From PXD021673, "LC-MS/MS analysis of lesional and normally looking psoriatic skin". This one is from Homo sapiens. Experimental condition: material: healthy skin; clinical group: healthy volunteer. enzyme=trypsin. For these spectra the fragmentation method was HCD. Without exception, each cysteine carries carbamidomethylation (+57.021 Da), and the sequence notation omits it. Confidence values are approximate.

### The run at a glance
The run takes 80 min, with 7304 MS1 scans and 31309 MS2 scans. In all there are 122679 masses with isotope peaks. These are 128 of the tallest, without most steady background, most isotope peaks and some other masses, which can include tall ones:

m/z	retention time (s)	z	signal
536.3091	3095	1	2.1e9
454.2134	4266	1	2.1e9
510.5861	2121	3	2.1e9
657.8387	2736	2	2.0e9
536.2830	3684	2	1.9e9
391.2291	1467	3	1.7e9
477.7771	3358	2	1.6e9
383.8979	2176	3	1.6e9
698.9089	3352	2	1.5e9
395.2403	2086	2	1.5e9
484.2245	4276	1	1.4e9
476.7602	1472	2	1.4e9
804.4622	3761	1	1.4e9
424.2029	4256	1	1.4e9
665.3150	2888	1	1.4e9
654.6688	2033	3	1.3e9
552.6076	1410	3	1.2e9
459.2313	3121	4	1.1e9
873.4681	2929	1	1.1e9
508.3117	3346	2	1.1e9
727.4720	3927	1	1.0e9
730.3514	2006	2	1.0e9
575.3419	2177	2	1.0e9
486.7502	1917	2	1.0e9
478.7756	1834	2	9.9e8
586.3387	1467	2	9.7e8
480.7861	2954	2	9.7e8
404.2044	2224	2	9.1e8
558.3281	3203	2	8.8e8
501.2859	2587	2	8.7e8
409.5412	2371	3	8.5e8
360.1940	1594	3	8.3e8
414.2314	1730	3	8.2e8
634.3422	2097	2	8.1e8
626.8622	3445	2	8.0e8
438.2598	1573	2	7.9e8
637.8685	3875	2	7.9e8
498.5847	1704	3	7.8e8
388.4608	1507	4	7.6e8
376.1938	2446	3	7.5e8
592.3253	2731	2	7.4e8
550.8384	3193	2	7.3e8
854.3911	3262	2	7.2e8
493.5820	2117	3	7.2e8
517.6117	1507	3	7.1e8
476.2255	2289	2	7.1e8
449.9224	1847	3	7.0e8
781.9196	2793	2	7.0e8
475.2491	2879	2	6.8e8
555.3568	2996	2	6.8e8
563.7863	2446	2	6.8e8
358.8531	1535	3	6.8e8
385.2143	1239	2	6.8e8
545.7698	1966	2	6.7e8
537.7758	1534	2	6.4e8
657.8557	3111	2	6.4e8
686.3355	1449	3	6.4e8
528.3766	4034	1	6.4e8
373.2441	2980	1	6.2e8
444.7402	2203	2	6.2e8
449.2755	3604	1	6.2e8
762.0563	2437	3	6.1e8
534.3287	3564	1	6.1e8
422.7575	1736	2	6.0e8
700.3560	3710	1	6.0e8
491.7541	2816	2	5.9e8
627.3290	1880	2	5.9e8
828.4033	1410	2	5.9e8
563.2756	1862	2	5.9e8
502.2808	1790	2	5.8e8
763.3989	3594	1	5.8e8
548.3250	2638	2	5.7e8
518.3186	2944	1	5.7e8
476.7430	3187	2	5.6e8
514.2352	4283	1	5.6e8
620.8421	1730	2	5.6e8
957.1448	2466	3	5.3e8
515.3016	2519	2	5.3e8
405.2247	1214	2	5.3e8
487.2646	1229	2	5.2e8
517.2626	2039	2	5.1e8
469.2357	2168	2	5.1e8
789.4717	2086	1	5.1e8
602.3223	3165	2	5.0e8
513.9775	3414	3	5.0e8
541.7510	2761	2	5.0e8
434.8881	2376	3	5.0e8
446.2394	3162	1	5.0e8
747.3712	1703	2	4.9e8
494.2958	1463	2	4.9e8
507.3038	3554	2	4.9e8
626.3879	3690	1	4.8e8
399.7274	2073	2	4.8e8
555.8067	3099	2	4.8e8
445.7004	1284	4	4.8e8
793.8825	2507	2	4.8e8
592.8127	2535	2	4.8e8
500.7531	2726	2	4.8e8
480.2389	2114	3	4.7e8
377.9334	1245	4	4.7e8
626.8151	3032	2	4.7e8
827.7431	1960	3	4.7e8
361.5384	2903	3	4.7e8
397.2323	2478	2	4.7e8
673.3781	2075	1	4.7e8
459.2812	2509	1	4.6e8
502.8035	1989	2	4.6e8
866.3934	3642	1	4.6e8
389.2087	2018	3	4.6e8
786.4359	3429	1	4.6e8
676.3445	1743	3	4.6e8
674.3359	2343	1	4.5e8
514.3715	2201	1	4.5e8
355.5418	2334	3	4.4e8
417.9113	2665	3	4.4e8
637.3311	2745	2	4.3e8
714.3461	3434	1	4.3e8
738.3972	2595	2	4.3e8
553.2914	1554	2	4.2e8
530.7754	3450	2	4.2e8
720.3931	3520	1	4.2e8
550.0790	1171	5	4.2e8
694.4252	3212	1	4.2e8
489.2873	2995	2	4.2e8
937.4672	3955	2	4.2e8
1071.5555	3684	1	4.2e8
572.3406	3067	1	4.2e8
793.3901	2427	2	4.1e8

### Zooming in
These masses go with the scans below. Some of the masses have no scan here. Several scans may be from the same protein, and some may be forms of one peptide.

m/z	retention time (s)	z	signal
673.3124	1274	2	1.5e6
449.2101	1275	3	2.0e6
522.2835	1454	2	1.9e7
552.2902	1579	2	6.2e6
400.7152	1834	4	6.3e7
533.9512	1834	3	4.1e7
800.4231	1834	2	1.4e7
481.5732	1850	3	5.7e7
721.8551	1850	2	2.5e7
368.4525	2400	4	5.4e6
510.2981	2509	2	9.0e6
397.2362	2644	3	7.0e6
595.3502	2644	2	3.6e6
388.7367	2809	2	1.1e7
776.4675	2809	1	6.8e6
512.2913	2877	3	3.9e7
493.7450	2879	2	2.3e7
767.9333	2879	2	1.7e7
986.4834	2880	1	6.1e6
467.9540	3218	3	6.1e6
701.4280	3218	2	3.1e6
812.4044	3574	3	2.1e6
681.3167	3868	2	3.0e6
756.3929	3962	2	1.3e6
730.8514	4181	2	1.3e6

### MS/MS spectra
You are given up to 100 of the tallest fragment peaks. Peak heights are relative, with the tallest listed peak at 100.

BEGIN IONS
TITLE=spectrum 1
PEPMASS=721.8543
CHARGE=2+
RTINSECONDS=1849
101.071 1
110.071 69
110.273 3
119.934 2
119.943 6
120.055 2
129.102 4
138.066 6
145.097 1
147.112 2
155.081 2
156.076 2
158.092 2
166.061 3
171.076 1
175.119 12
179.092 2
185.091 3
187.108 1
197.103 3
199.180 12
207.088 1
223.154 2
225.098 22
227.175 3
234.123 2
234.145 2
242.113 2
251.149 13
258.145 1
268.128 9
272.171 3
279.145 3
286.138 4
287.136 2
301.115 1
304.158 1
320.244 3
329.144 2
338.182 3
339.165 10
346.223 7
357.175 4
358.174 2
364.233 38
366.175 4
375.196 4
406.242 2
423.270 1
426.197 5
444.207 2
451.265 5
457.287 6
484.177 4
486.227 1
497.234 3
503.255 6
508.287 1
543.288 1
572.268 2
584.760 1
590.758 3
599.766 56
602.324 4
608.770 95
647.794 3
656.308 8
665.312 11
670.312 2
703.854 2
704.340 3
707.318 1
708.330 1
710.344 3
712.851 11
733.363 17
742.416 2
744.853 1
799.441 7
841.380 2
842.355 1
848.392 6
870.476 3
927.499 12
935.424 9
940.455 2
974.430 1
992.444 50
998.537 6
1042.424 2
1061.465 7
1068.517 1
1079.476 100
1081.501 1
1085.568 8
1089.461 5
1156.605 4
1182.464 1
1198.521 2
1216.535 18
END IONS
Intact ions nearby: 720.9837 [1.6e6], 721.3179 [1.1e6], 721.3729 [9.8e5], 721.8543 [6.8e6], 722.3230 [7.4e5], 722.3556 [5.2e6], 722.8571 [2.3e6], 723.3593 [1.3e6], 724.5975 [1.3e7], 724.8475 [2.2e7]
Peak labels: y1 (175.119) | y2 (304.158) | y3 (375.196) | y4 (503.255) | y5 (602.324) | y6 (733.363) | y7 (848.392) | y8 (935.424) | y9 (992.444) | y10 (1079.476) | y11 (1216.535) | y11++ (608.770) | y12++ (665.312) | b2 (227.175) | b3 (364.233) | b4 (451.265) | b5 (508.287) | b7 (710.344) | b8 (841.380) | b9 (940.455) | b10 (1068.517) | y1-NH3 (158.092) | y2-NH3 (287.136) | y3-NH3 (358.174) | y4-NH3 (486.227) | y9-H2O (974.430) | y10-H2O (1061.465) | y11-H2O (1198.521) | y11-H2O++ (599.766) | y12-H2O++ (656.308) | b3-H2O (346.223) | a2 (199.180) | a4 (423.270) | p-H2O++ (712.851) | int. HS-CO (197.103) | int. HS-H2O (207.088) | int. LH-CO (223.154) | int. HS (225.098) | int. LH (251.149) | int. QAE (329.144) | int. LHS (338.182) | imm(Q) (101.071) | imm(H) (110.071)
Best hit: ILHSGSDMVQAER [99%]
Protein: Complement C3 (C3, P01024)

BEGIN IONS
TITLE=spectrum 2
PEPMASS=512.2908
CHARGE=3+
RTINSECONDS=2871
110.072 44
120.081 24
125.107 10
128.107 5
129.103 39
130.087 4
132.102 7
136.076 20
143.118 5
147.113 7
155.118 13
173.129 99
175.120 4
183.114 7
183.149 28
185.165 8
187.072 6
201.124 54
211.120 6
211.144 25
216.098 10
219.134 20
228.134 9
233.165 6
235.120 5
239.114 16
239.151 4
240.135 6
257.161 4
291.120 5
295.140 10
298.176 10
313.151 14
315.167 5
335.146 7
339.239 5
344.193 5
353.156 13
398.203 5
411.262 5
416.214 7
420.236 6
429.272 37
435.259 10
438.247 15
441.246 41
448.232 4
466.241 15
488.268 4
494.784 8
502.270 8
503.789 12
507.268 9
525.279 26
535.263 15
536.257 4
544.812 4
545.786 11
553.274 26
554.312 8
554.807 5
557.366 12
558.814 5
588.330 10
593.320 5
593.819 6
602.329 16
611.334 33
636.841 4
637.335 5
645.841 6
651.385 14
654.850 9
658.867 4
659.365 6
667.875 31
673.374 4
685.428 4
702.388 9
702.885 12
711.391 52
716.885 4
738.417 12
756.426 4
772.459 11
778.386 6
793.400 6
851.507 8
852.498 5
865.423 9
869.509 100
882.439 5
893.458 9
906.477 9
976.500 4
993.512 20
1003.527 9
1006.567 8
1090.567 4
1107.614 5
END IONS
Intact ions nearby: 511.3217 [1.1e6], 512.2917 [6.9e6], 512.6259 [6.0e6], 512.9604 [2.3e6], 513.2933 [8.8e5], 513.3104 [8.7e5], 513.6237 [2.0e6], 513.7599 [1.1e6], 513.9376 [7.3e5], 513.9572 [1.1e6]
Peak labels: y1 (132.102) | y2 (219.134) | y4 (429.272) | y5 (557.366) | y6 (685.428) | y7 (772.459) | y8 (869.509) | y8++ (435.259) | y9 (1006.567) | y9++ (503.789) | y10 (1107.614) | y10++ (554.312) | y11++ (611.334) | y12++ (667.875) | y13++ (711.391) | b2 (201.124) | b11++ (602.329) | b12++ (658.867) | b13++ (702.388) | y4-H2O (411.262) | y8-H2O (851.507) | y9-H2O++ (494.784) | y12-NH3++ (659.365) | y13-NH3++ (702.885) | b2-H2O (183.114) | b11-H2O++ (593.320) | b11-NH3++ (593.819) | a2 (173.129) | int. PL-CO (183.149) | int. TH-CO (211.120) | int. PL (211.144) | int. NT (216.098) | int. IN (228.134) | int. HP (235.120) | int. TH (239.114) | int. QK (257.161) | int. PSQ-H2O (295.140) | int. PLS (298.176) | int. PSQ (313.151) | int. SIN (315.167) | int. NTH-H2O (335.146) | int. KPL (339.239) | int. SQK (344.193) | int. NTH (353.156) | int. SINT (416.214) | int. PSQK (441.246) | int. INTH (466.241) | int. PSQKPL (651.385) | imm(H) (110.072)
Best hit: LSINTHPSQKPLSI [99%]
Protein: Complement C3 (C3, P01024)

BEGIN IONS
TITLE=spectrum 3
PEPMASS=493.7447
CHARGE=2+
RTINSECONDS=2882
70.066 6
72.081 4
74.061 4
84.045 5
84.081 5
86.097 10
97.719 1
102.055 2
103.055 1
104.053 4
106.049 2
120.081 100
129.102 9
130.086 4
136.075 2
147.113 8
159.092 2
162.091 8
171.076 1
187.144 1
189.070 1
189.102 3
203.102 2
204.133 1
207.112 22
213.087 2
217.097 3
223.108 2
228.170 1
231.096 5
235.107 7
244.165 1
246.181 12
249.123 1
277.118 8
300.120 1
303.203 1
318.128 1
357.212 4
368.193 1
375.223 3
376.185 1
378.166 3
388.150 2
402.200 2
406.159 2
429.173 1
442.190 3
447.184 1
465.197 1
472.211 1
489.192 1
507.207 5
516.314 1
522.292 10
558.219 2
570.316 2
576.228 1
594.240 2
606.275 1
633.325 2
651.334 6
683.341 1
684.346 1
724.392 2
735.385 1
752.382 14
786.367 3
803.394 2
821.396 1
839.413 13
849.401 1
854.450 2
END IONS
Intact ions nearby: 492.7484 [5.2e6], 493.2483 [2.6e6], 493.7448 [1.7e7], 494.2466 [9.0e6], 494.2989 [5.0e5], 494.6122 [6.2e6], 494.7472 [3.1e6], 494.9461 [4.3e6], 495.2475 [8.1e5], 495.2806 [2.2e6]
Peak labels: y1 (147.113) | y2 (246.181) | y3 (375.223) | y4 (522.292) | y5 (651.334) | y6 (752.382) | y7 (839.413) | b2 (235.107) | b4 (465.197) | y1-H2O (129.102) | y1-NH3 (130.086) | y2-H2O (228.170) | y3-H2O (357.212) | y5-H2O (633.325) | y7-H2O (821.396) | b2-H2O (217.097) | b4-H2O (447.184) | a2 (207.112) | int. TE-CO (203.102) | int. TE-H2O (213.087) | int. TE (231.096) | int. EF-CO (249.123) | int. EF (277.118) | int. STE-H2O (300.120) | int. STE (318.128) | int. FEV (376.185) | int. TEF (378.166) | int. EFE-H2O (388.150) | int. EFE (406.159) | int. TEFE (507.207) | imm(V) (72.081) | imm(T) (74.061) | imm(E-H2O) (84.045) | imm(K-NH3) (84.081) | imm(E) (102.055) | imm(F) (120.081)
Best hit: FSTEFEVK [99%]
Protein: Complement C3 (C3, P01024)

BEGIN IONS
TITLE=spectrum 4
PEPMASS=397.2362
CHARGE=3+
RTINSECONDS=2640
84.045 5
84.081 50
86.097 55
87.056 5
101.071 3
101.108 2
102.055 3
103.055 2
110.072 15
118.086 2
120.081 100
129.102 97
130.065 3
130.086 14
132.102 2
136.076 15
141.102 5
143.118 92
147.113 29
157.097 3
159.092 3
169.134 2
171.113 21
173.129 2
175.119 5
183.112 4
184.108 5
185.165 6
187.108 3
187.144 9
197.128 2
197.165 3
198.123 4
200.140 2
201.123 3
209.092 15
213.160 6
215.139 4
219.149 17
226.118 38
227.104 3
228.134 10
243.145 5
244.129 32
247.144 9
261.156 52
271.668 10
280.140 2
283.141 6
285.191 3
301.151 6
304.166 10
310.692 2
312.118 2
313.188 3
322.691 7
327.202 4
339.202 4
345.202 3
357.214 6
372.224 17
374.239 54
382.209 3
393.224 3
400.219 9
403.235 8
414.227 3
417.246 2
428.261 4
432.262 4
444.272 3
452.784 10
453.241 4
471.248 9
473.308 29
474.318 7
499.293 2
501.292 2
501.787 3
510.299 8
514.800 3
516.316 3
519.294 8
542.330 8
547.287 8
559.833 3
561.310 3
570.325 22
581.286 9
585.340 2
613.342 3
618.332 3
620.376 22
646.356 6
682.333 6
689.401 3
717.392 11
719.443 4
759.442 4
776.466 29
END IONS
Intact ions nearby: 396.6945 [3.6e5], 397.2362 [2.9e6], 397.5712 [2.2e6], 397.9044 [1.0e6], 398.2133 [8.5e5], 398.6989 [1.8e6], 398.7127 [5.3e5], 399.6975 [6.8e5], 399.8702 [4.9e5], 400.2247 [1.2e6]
Peak labels: y1 (147.113) | y2 (261.156) | y3 (374.239) | y4 (473.308) | y5 (620.376) | y5++ (310.692) | y6 (719.443) | y7 (776.466) | y8++ (452.784) | y9++ (510.299) | y10++ (559.833) | b2 (171.113) | b6 (570.325) | b7 (717.392) | y1-H2O (129.102) | y1-NH3 (130.086) | y2-H2O (243.145) | y2-NH3 (244.129) | y3-NH3 (357.214) | y7-NH3 (759.442) | y8-NH3++ (444.272) | y9-H2O++ (501.292) | y9-NH3++ (501.787) | b5-H2O (453.241) | b8-NH3++ (400.219) | a2 (143.118) | a6 (542.330) | a7 (689.401) | int. GV (157.097) | int. VL-CO (185.165) | int. LN-CO (200.140) | int. VL (213.160) | int. VF-CO (219.149) | int. LN (228.134) | int. VF (247.144) | int. KGV (285.191) | int. DKG (301.151) | int. GVF (304.166) | int. VLN (327.202) | int. GVFV (403.235) | int. KGVF (432.262) | imm(K-NH3) (84.081) | imm(L/I) (86.097) | imm(N) (87.056) | imm(K) (101.108) | imm(F) (120.081)
Best hit: AVDKGVFVLNK [99%]
Protein: Complement C3 (C3, P01024)

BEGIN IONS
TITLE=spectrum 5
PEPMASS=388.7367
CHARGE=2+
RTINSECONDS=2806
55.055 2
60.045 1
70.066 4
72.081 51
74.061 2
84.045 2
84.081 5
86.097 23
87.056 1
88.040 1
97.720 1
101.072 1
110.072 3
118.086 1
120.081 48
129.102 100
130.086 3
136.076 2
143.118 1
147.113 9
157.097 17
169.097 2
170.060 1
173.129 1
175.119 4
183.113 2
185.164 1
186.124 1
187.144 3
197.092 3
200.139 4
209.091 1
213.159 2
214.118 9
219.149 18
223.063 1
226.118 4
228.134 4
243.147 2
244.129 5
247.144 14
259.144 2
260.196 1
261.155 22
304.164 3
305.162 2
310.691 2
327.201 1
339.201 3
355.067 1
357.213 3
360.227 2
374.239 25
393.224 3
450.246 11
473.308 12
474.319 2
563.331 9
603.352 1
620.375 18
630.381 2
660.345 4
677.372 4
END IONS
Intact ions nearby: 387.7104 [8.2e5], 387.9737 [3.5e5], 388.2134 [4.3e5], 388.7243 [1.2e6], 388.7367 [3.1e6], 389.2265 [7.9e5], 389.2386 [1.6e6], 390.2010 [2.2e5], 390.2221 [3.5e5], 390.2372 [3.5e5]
Compared with scan 4, the neutral mass is about 413.23 Da lighter. Recurring here: that scan's y1, y2, y3, y4, y5 and y5++. Moved by the same mass: that scan's b6 to 157.097 (b2 here), b7 to 304.164 (b3 here).
Peak labels: y1 (147.113) | y2 (261.155) | y3 (374.239) | y4 (473.308) | y5 (620.375) | y5++ (310.691) | y6++ (360.227) | b2 (157.097) | b3 (304.164) | y1-NH3 (130.086) | y2-H2O (243.147) | y2-NH3 (244.129) | y3-NH3 (357.213) | y5-NH3 (603.352) | a2 (129.102) | int. VL-CO (185.164) | int. LN-CO (200.139) | int. VL (213.159) | int. VF-CO (219.149) | int. LN (228.134) | int. VF (247.144) | int. VLN (327.201) | imm(V) (72.081) | imm(K-NH3) (84.081) | imm(L/I) (86.097) | imm(N) (87.056) | imm(F) (120.081)
Best hit: GVFVLNK [99%]
Protein: Complement C3 (C3, P01024)

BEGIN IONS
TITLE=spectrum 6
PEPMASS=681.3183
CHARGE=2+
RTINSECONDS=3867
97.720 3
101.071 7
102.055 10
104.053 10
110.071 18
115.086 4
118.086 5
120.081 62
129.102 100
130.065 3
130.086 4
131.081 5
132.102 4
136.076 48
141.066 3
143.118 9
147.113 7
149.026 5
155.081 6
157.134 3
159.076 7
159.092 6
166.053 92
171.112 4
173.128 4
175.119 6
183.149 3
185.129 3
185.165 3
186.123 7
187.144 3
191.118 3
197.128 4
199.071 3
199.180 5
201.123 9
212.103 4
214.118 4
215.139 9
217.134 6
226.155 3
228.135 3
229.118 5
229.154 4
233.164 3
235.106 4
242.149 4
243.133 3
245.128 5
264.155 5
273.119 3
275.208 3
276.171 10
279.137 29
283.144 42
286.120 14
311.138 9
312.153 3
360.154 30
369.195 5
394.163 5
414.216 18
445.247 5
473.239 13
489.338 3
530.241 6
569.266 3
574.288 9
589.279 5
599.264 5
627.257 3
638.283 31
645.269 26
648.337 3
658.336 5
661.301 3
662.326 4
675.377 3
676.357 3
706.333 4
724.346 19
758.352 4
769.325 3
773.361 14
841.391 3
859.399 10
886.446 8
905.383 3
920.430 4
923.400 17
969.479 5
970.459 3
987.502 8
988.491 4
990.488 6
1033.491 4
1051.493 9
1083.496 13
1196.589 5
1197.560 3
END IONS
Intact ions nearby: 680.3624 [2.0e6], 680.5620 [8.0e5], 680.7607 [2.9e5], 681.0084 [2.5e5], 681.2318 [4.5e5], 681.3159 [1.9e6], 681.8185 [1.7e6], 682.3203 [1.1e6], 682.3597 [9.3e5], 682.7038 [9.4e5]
Peak labels: y1 (166.053) | y2 (279.137) | y3 (394.163) | y5 (638.283) | y6 (769.325) | y8 (923.400) | y9 (1051.493) | b2 (311.138) | b6 (724.346) | b9 (1083.496) | b10 (1196.589) | y1-CH4SO (102.055) | y2-CH4SO (215.139) | y5-CH4SO (574.288) | y8-CH4SO (859.399) | y8-H2O (905.383) | y9-CH4SO (987.502) | y9-H2O (1033.491) | b6-H2O (706.333) | a2 (283.144) | int. PG (155.081) | int. DL-CO (201.123) | int. PF-CO (217.134) | int. KP (226.155) | int. DL (229.118) | int. PF (245.128) | int. FK (276.171) | int. PGM (286.120) | int. PFD (360.154) | int. KPGM (414.216) | int. PFDL (473.239) | int. PGMPF (530.241) | int. PGMPFD (645.269) | imm(M) (104.053) | imm(F) (120.081) | imm(Y) (136.076)
Best hit: YFKPGMPFDLM[Oxidation] [99%]
Protein: Complement C3 (C3, P01024)

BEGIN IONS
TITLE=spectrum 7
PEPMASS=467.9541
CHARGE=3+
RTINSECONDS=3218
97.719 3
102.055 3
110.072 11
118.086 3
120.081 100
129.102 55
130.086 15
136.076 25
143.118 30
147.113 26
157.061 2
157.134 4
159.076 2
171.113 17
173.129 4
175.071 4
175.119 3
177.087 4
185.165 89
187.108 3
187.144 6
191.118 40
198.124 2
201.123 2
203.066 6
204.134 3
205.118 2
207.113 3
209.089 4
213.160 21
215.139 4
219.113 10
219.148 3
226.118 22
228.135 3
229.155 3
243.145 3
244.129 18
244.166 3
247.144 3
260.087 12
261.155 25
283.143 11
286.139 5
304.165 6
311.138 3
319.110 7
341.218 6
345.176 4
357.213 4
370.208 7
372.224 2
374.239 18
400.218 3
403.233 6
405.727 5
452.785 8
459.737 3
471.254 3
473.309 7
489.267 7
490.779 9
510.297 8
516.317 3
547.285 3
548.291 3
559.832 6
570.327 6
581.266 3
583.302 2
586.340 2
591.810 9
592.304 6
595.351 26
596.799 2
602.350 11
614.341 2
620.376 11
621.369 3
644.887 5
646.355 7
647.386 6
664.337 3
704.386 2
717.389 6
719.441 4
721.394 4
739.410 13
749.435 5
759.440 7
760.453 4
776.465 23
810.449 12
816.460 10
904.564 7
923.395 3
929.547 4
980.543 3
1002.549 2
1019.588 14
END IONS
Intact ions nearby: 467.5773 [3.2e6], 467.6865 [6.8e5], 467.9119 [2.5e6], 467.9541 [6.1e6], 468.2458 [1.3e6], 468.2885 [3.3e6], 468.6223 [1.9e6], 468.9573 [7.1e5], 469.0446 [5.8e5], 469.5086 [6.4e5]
Compared with scan 4, the neutral mass is about 212.15 Da heavier. Recurring here: scan 4's y3, y4, y5, y6, y7, y8++, y9++ and y10++. Shifted by that mass: that scan's b7 to 929.547 (b9 here).
Peak labels: y1 (147.113) | y2 (261.155) | y3 (374.239) | y4 (473.309) | y5 (620.376) | y6 (719.441) | y7 (776.465) | y8 (904.564) | y8++ (452.785) | y9 (1019.588) | y9++ (510.297) | y10++ (559.832) | y11++ (595.351) | y12++ (644.887) | b2 (213.160) | b9 (929.547) | y1-H2O (129.102) | y1-NH3 (130.086) | y2-H2O (243.145) | y2-NH3 (244.129) | y3-NH3 (357.213) | y7-NH3 (759.440) | y11-H2O++ (586.340) | a2 (185.165) | int. VA-CO (143.118) | int. VA (171.113) | int. VF-CO (219.148) | int. LN (228.135) | int. VF (247.144) | int. AVD (286.139) | int. GVF (304.165) | int. VDKG (400.218) | int. GVFV (403.233) | imm(F) (120.081)
Best hit: LVAVDKGVFVLNK [99%]
Protein: Complement C3 (C3, P01024)

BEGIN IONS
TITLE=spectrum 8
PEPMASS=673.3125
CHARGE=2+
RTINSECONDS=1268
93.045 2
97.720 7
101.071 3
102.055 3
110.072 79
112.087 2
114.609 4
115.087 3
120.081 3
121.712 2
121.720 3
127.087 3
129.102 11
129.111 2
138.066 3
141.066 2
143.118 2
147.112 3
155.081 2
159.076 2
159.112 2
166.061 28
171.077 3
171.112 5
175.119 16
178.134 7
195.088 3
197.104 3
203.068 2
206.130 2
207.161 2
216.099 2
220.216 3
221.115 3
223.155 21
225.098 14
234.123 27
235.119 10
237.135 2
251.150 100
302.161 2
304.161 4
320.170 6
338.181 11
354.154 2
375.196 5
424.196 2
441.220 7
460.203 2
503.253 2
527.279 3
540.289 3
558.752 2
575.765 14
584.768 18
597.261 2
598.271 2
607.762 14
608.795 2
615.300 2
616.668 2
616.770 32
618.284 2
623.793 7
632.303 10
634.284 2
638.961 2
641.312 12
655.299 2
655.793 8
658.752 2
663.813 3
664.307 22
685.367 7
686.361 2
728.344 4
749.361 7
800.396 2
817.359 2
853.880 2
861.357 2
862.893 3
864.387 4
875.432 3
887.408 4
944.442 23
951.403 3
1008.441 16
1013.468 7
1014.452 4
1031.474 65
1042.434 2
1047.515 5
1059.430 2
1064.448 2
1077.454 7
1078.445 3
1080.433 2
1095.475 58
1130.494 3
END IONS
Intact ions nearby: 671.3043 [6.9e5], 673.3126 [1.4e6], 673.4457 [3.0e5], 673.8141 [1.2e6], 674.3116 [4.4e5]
Relative to scan 1, the neutral mass is about 97.08 Da lighter. The peaks in common include scan 1's y1, y2, y3 and y4. Shifted by that mass, divided by the ion's charge: scan 1's y12++ to 616.770 (y11++ here).
Peak labels: y1 (175.119) | y2 (304.161) | y3 (375.196) | y4 (503.253) | y6 (749.361) | y7 (864.387) | y9 (1008.441) | y10 (1095.475) | y11++ (616.770) | b2 (251.150) | b3 (338.181) | b6 (597.261) | y6-CH4SO (685.367) | y9-CH4SO (944.442) | y10-CH4SO (1031.474) | y10-H2O (1077.454) | y10-NH3 (1078.445) | y11-CH4SO++ (584.768) | y11-H2O++ (607.762) | b3-H2O (320.170) | a2 (223.155) | p-CH4SO++ (641.312) | p-H2O++ (664.307) | int. HS-CO (197.104) | int. SD (203.068) | int. HS (225.098) | imm(Q) (101.071) | imm(E) (102.055) | imm(H) (110.072) | imm(R-NH3) (112.087)
Best hit: LHSGSDM[Oxidation]VQAER [99%]
Protein: Complement C3 (C3, P01024)

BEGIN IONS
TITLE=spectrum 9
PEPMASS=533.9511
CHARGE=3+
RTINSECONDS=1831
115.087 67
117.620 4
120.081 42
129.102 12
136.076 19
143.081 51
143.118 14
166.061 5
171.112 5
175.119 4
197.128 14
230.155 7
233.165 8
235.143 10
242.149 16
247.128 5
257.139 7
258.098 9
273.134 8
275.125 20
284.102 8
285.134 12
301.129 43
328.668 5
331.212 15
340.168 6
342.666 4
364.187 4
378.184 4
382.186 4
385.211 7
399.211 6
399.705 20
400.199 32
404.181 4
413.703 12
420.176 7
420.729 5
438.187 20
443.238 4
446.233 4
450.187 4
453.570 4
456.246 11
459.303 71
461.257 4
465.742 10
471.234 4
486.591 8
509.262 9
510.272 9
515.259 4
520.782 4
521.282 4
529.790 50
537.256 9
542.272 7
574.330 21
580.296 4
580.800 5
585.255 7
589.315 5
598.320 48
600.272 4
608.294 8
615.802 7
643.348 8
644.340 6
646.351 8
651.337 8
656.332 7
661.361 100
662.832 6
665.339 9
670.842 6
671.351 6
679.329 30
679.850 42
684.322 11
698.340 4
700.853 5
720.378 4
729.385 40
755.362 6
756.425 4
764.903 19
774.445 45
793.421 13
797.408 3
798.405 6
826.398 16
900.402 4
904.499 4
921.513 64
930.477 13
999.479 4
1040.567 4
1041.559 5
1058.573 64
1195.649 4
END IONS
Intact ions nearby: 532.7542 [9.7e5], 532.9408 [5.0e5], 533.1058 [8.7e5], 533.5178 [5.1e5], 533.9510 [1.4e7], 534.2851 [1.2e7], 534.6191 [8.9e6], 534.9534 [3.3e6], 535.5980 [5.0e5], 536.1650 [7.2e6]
Peak labels: y4 (459.303) | y4++ (230.155) | y5 (574.330) | y6 (661.361) | y7 (774.445) | y8 (921.513) | y8++ (461.257) | y9 (1058.573) | y9++ (529.790) | y10++ (598.320) | y11++ (679.850) | y11+++ (453.570) | y12++ (729.385) | y12+++ (486.591) | y13++ (764.903) | y13+++ (510.272) | b2 (143.081) | b3 (242.149) | b5 (542.272) | b6 (679.329) | b6++ (340.168) | b7 (826.398) | b7++ (413.703) | y1-H2O (129.102) | y6-H2O (643.348) | y6-NH3 (644.340) | y9-H2O (1040.567) | y9-H2O++ (520.782) | y9-NH3++ (521.282) | y10-H2O++ (589.315) | y11-H2O++ (670.842) | y12-H2O++ (720.378) | a2 (115.087) | a6 (651.337) | a7 (798.405) | int. AV-CO (143.118) | int. AV (171.112) | int. HH-CO (247.128) | int. HF-CO (257.139) | int. YH-CO (273.134) | int. HH (275.125) | int. HF (285.134) | int. YH (301.129) | int. VYH (400.199) | int. YHH (438.187) | int. AVYH (471.234) | int. VYHH (537.256) | int. YHHF (585.255) | imm(F) (120.081) | imm(Y) (136.076)
Best hit: AAVYHHFISDGVRK [99%]
Protein: Complement C3 (C3, P01024)

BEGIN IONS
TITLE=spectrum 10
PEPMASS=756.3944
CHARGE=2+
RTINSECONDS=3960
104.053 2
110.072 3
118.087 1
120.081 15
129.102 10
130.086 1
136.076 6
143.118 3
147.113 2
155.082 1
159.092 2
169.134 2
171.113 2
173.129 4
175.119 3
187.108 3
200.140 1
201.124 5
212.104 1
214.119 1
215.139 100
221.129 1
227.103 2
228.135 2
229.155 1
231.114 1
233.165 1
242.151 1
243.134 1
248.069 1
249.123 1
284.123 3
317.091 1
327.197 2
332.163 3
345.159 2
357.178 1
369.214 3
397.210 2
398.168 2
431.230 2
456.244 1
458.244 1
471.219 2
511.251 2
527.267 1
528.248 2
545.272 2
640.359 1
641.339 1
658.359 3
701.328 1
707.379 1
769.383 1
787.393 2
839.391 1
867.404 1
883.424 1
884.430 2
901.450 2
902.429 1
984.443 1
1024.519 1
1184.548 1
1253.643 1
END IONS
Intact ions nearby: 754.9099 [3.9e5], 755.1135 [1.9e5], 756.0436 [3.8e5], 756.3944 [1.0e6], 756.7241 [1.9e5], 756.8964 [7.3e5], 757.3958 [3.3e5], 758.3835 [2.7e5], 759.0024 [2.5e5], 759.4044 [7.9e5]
Peak labels: y1 (118.087) | y2 (215.139) | b2 (201.124) | b3 (332.163) | b4 (431.230) | b5 (545.272) | b6 (658.359) | b7 (787.393) | b8 (901.450) | b11 (1184.548) | y7-H2O (707.379) | b5-H2O (527.267) | b5-NH3 (528.248) | b6-H2O (640.359) | b6-NH3 (641.339) | b7-H2O (769.383) | b8-H2O (883.424) | b8-NH3 (884.430) | a2 (173.129) | int. GI-CO (143.118) | int. GI (171.113) | int. NI-CO (200.140) | int. NP (212.104) | int. VN (214.119) | int. PE (227.103) | int. NI (228.135) | int. VM (231.114) | int. IE (243.134) | int. PEG (284.123) | int. MVN (345.159) | int. NIE (357.178) | int. PEGI (397.210) | int. NPEG (398.168) | int. VNIE (456.244) | int. MVNI (458.244) | int. NIEN (471.219) | imm(M) (104.053)
Best hit: TVMVNIENPEGIPV [99%]
Protein: Complement C3 (C3, P01024)

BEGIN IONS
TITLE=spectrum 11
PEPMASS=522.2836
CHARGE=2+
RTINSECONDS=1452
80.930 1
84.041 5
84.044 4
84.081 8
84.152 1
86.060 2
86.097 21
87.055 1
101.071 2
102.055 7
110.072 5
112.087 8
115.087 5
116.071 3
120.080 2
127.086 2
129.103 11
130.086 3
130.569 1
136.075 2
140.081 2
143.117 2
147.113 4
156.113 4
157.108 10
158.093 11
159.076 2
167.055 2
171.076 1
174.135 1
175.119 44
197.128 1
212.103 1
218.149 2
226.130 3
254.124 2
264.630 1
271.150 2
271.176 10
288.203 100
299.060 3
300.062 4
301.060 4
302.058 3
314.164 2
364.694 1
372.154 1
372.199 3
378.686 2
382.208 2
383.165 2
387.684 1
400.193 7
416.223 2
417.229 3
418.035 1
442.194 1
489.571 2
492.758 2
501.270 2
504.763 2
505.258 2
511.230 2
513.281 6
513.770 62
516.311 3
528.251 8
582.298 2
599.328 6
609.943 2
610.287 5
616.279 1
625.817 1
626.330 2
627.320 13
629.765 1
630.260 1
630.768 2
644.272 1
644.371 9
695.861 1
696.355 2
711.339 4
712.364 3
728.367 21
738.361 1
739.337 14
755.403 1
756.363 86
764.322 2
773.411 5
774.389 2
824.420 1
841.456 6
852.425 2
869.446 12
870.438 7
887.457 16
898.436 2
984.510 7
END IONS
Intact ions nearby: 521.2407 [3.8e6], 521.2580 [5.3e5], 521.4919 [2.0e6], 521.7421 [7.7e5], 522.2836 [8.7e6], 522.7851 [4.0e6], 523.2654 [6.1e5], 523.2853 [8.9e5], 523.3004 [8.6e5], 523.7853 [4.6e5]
Peak labels: y1 (175.119) | y2 (288.203) | y4 (516.311) | y5 (644.371) | y6 (773.411) | y7 (887.457) | b2 (271.150) | b3 (400.193) | b4 (528.251) | b4++ (264.630) | b5 (627.320) | b5++ (314.164) | b6 (756.363) | b6++ (378.686) | b7 (869.446) | y1-H2O (157.108) | y1-NH3 (158.093) | y2-NH3 (271.176) | y6-H2O (755.403) | y7-NH3 (870.438) | b2-NH3 (254.124) | b3-NH3 (383.165) | b4-NH3 (511.230) | b5-NH3 (610.287) | b6-NH3 (739.337) | b7-NH3 (852.425) | a3 (372.199) | a5 (599.328) | a6 (728.367) | a7 (841.456) | p-H2O++ (513.281) | p-NH3++ (513.770) | imm(E-H2O) (84.044) | imm(L/I) (86.097) | imm(N) (87.055) | imm(Q) (101.071) | imm(E) (102.055) | imm(R-NH3) (112.087)
Best hit: RNEQVEIR [99%]
Protein: Complement C3 (C3, P01024)

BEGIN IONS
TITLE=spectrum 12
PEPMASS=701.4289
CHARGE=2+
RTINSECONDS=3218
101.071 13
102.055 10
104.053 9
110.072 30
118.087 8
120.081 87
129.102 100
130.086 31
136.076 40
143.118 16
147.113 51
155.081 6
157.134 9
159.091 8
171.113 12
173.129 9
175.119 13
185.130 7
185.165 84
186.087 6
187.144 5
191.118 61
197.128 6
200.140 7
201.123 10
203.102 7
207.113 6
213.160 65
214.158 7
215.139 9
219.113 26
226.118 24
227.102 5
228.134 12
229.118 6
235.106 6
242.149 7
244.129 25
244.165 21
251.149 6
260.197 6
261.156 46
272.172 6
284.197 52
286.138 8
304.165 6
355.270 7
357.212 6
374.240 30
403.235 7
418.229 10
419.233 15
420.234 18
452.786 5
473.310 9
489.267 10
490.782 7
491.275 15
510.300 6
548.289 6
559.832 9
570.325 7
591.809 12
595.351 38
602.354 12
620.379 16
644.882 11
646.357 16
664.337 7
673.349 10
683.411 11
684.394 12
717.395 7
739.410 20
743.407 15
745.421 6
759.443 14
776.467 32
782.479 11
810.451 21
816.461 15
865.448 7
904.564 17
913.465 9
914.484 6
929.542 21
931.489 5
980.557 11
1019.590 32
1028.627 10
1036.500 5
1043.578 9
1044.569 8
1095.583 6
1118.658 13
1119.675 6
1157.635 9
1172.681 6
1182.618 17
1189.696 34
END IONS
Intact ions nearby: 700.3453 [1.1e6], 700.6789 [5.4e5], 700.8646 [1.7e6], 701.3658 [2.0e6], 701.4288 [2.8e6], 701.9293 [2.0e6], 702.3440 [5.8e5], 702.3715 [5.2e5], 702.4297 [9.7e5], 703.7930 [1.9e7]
Same neutral mass as scan 7, in a different charge state and at about the same time. Recurring here: scan 7's y7, y8, y8++, y9, y9++, y10++, y11++ and y12++.
Peak labels: y1 (147.113) | y2 (261.156) | y3 (374.240) | y4 (473.310) | y5 (620.379) | y7 (776.467) | y8 (904.564) | y8++ (452.786) | y9 (1019.590) | y9++ (510.300) | y10 (1118.658) | y10++ (559.832) | y11 (1189.696) | y11++ (595.351) | y12++ (644.882) | b2 (213.160) | b3 (284.197) | b7 (683.411) | b8 (782.479) | b9 (929.542) | b10 (1028.627) | y1-H2O (129.102) | y1-NH3 (130.086) | y2-NH3 (244.129) | y3-NH3 (357.212) | y7-NH3 (759.443) | y11-NH3 (1172.681) | a2 (185.165) | int. VA-CO (143.118) | int. VA (171.113) | int. LN-CO (200.140) | int. LN (228.134) | int. AVD (286.138) | int. GVF (304.165) | int. GVFV (403.235) | imm(F) (120.081)
Best hit: LVAVDKGVFVLNK [99%]
Protein: Complement C3 (C3, P01024)

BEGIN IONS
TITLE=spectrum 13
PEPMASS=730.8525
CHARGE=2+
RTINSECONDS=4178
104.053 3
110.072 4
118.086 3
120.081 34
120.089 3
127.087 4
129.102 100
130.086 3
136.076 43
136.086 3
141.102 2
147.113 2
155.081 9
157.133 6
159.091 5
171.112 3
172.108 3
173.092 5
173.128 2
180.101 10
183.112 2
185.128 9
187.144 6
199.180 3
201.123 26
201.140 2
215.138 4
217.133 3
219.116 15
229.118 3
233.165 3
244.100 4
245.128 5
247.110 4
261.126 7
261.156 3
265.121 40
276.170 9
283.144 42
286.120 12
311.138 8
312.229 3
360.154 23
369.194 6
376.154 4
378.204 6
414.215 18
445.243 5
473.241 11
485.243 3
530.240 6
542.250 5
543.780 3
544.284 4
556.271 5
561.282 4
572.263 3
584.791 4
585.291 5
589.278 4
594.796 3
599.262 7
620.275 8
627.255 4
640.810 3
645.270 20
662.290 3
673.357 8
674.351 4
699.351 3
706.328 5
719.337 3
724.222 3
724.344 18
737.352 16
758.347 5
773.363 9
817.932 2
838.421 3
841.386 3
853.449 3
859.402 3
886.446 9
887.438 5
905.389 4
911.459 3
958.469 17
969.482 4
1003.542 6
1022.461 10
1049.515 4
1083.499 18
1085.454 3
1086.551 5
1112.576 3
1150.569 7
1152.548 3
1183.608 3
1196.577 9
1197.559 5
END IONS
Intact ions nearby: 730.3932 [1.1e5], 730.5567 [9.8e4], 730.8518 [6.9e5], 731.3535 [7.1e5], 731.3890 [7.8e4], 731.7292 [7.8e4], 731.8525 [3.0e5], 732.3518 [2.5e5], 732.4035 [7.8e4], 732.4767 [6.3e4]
Relative to scan 6, the neutral mass is about 99.07 Da heavier. The peaks in common include that scan's b2, b6, b9 and b10. Moved by the same mass: that scan's y1 to 265.121 (y2 here), y2 to 378.204 (y3 here), y5 to 737.352 (y6 here), y8 to 1022.461 (y9 here), y9 to 1150.569 (y10 here).
Peak labels: y1 (118.086) | y2 (265.121) | y3 (378.204) | y6 (737.352) | y9 (1022.461) | y10 (1150.569) | b2 (311.138) | b6 (724.344) | b9 (1083.499) | b9++ (542.250) | b10 (1196.577) | y2-CH4SO (201.123) | y2-H2O (247.110) | y6-CH4SO (673.357) | y6-H2O (719.337) | y9-CH4SO (958.469) | y11-NH3++ (640.810) | a2 (283.144) | int. PGM (286.120) | int. PFD (360.154) | int. DLM[Oxidation] (376.154) | int. KPGM (414.215) | int. PFDL (473.241) | int. PGMPF (530.240) | int. PFDLM[Oxidation] (620.275) | int. PGMPFD (645.270) | imm(M) (104.053) | imm(F) (120.081) | imm(Y) (136.076)
Best hit: YFKPGMPFDLM[Oxidation]V [99%]
Protein: Complement C3 (C3, P01024)

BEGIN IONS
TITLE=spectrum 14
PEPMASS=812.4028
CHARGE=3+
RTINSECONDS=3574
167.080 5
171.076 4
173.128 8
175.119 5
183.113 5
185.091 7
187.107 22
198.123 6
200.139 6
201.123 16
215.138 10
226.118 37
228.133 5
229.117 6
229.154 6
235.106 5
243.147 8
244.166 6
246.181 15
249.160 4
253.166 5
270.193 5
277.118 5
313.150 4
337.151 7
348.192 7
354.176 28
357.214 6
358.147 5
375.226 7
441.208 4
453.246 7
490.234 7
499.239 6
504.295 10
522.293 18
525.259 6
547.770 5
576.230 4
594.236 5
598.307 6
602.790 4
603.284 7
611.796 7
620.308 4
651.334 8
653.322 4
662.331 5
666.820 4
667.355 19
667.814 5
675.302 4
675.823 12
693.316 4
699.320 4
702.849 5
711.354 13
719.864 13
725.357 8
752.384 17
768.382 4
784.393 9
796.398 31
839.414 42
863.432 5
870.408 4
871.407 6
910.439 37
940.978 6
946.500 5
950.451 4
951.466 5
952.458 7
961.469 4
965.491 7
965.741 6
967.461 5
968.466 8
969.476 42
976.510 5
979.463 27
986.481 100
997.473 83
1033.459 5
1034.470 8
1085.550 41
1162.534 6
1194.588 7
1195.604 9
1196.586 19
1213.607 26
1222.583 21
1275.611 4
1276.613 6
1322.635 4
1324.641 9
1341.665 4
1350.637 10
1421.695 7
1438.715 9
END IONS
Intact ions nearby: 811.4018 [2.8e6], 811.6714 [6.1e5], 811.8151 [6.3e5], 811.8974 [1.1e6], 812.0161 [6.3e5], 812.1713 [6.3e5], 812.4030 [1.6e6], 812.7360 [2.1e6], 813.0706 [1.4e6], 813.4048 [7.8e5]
Compared with scan 3, the neutral mass is about 1448.71 Da heavier. The peaks in common include scan 3's y2, y3, y4, y5, y6 and y7.
Peak labels: y2 (246.181) | y3 (375.226) | y4 (522.293) | y5 (651.334) | y6 (752.384) | y7 (839.414) | y8 (986.481) | y9 (1085.550) | y10 (1213.607) | y11 (1341.665) | y12 (1438.715) | y12++ (719.864) | b2 (270.193) | b4 (504.295) | b5 (667.355) | b6 (796.398) | b7 (910.439) | b8 (997.473) | b8++ (499.239) | b9++ (547.770) | b10 (1222.583) | b10++ (611.796) | b11 (1350.637) | b11++ (675.823) | b12++ (725.357) | y2-NH3 (229.154) | y3-H2O (357.214) | y8-H2O (968.466) | y10-H2O (1195.604) | y10-NH3 (1196.586) | y10-H2O++ (598.307) | y11-NH3 (1324.641) | y11-H2O++ (662.331) | y12-NH3 (1421.695) | y12-NH3++ (711.354) | b2-NH3 (253.166) | b8-H2O (979.463) | b8-H2O++ (490.234) | b10-H2O++ (602.790) | b10-NH3++ (603.284) | b11-H2O++ (666.820) | a8 (969.476) | a10 (1194.588) | int. SP-H2O (167.080) | int. SP (185.091) | int. PQ-CO (198.123) | int. QV-CO (200.139) | int. EV-CO (201.123) | int. PQ (226.118) | int. QV (228.133) | int. EV (229.117) | int. AY (235.106) | int. EF (277.118) | int. SPQ (313.150) | int. PQQ (354.176) | int. SPQQ (441.208) | int. PQQV (453.246)
Best hit: IRAYYENSPQQVFSTEFEVK [99%]
Protein: Complement C3 (C3, P01024)

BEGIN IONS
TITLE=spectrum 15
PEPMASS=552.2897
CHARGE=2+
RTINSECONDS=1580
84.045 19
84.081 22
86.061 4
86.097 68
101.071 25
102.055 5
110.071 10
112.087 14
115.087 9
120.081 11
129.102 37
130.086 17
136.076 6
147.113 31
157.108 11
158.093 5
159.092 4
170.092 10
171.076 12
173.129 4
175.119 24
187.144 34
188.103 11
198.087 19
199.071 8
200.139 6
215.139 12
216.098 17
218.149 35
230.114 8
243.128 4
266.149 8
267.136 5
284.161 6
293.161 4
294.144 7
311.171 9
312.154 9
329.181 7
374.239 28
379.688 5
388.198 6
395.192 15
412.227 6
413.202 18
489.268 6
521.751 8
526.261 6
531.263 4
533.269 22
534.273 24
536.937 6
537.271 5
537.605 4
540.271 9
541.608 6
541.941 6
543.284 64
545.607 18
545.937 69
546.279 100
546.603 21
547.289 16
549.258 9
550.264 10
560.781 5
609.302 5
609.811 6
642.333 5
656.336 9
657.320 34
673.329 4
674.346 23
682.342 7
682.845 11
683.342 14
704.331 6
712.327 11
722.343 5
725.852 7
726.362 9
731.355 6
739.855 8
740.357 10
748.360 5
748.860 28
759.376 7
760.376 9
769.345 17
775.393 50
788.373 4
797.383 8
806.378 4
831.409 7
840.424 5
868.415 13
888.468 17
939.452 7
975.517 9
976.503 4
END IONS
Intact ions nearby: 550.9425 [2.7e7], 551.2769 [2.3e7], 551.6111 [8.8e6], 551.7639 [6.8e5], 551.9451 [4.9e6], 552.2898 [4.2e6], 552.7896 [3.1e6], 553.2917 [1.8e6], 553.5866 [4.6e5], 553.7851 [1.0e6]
Peak labels: y1 (147.113) | y2 (218.149) | y4 (374.239) | y5 (489.268) | y7 (674.346) | y8 (775.393) | y8++ (388.198) | y9 (888.468) | y10 (975.517) | b2 (216.098) | b3 (329.181) | y1-H2O (129.102) | y1-NH3 (130.086) | y2-H2O (200.139) | y7-H2O (656.336) | y7-NH3 (657.320) | y8-NH3++ (379.688) | b2-H2O (198.087) | b2-NH3 (199.071) | b3-H2O (311.171) | b3-NH3 (312.154) | b4-NH3 (413.202) | b5-H2O (540.271) | b7-H2O (712.327) | b8-H2O (769.345) | b9-H2O (868.415) | b10-H2O (939.452) | a1 (101.071) | a2 (188.103) | p-H2O++ (543.284) | int. LT-CO (187.144) | int. LT (215.139) | int. TQ (230.114) | imm(Q-NH3) (84.045) | imm(K-NH3) (84.081) | imm(L/I) (86.097)
Best hit: QSLTQGDGVAK [99%]
Protein: Complement C3 (C3, P01024)

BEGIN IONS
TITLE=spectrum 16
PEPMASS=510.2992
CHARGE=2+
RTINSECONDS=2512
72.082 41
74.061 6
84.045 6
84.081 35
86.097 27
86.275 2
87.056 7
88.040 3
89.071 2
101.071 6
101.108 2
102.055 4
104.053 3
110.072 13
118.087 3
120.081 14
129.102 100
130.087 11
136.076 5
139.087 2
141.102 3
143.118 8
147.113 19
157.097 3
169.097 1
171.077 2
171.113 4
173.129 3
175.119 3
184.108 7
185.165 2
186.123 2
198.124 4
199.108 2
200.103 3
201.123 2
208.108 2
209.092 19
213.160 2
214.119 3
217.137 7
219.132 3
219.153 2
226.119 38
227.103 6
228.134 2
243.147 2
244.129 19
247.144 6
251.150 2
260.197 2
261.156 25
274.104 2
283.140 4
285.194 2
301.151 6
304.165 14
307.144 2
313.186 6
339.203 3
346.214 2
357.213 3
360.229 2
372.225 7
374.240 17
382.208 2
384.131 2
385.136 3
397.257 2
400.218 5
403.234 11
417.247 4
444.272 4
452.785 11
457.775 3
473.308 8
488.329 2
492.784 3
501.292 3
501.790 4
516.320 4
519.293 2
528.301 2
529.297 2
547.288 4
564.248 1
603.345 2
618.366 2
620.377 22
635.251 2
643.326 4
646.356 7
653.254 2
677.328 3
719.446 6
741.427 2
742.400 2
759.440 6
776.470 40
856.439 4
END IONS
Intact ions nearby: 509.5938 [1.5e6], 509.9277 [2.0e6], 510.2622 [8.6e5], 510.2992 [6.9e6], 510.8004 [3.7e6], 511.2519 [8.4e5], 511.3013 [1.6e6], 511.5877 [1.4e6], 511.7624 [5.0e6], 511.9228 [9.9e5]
Against scan 4, this peptide measures about 170.10 Da lighter. The peaks in common include that scan's y1, y2, y3, y4, y5, y6, y7 and y8++. Shifted by that mass: scan 4's b6 to 400.218 (b4 here), b7 to 547.288 (b5 here).
Peak labels: y1 (147.113) | y2 (261.156) | y3 (374.240) | y4 (473.308) | y5 (620.377) | y6 (719.446) | y6++ (360.229) | y7 (776.470) | y8++ (452.785) | b2 (244.129) | b3 (301.151) | b4 (400.218) | b5 (547.288) | b6 (646.356) | b7 (759.440) | y1-H2O (129.102) | y1-NH3 (130.087) | y2-H2O (243.147) | y3-NH3 (357.213) | y5-NH3 (603.345) | y8-NH3++ (444.272) | b2-H2O (226.119) | b2-NH3 (227.103) | b3-H2O (283.140) | b4-H2O (382.208) | b7-H2O (741.427) | a1 (88.040) | a4 (372.225) | a5 (519.293) | a6 (618.366) | p-H2O++ (501.292) | p-NH3++ (501.790) | int. GV (157.097) | int. VL-CO (185.165) | int. KG (186.123) | int. VL (213.160) | int. LN (228.134) | int. VF (247.144) | int. KGV (285.194) | int. GVF (304.165) | int. VFV (346.214) | int. GVFV (403.234) | imm(V) (72.082) | imm(K-NH3) (84.081) | imm(L/I) (86.097) | imm(N) (87.056) | imm(K) (101.108) | imm(F) (120.081)
Best hit: DKGVFVLNK [99%]
Protein: Complement C3 (C3, P01024)

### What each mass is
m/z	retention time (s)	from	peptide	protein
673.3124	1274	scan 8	LHSGSDM[Oxidation]VQAER	C3
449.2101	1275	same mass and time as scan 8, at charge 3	LHSGSDM[Oxidation]VQAER	C3
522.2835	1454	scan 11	RNEQVEIR	C3
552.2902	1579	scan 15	QSLTQGDGVAK	C3
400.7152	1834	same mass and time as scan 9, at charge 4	AAVYHHFISDGVRK	C3
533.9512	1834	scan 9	AAVYHHFISDGVRK	C3
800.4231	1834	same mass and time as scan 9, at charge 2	AAVYHHFISDGVRK	C3
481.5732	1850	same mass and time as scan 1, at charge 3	ILHSGSDMVQAER	C3
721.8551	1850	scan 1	ILHSGSDMVQAER	C3
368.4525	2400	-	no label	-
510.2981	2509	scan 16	DKGVFVLNK	C3
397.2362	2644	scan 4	AVDKGVFVLNK	C3
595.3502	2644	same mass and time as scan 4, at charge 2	AVDKGVFVLNK	C3
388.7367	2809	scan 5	GVFVLNK	C3
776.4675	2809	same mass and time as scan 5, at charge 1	GVFVLNK	C3
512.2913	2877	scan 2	LSINTHPSQKPLSI	C3
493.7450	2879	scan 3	FSTEFEVK	C3
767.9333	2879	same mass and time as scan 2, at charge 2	LSINTHPSQKPLSI	C3
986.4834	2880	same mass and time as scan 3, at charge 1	FSTEFEVK	C3
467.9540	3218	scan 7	LVAVDKGVFVLNK	C3
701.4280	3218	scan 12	LVAVDKGVFVLNK	C3
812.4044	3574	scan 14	IRAYYENSPQQVFSTEFEVK	C3
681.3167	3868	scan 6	YFKPGMPFDLM[Oxidation]	C3
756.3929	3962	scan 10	TVMVNIENPEGIPV	C3
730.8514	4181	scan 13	YFKPGMPFDLM[Oxidation]V	C3

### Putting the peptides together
- Scans 1, 2, 3, 4, 5, 6, 7, 8, 9, 10, 11, 12, 13, 14, 15 and 16: 15 peptides of Complement C3 (C3, P01024). These scans cover residues 162-175, 206-225, 331-343, 363-374, 398-422, 595-607, 841-848 and 914-927 of its 1663 residues.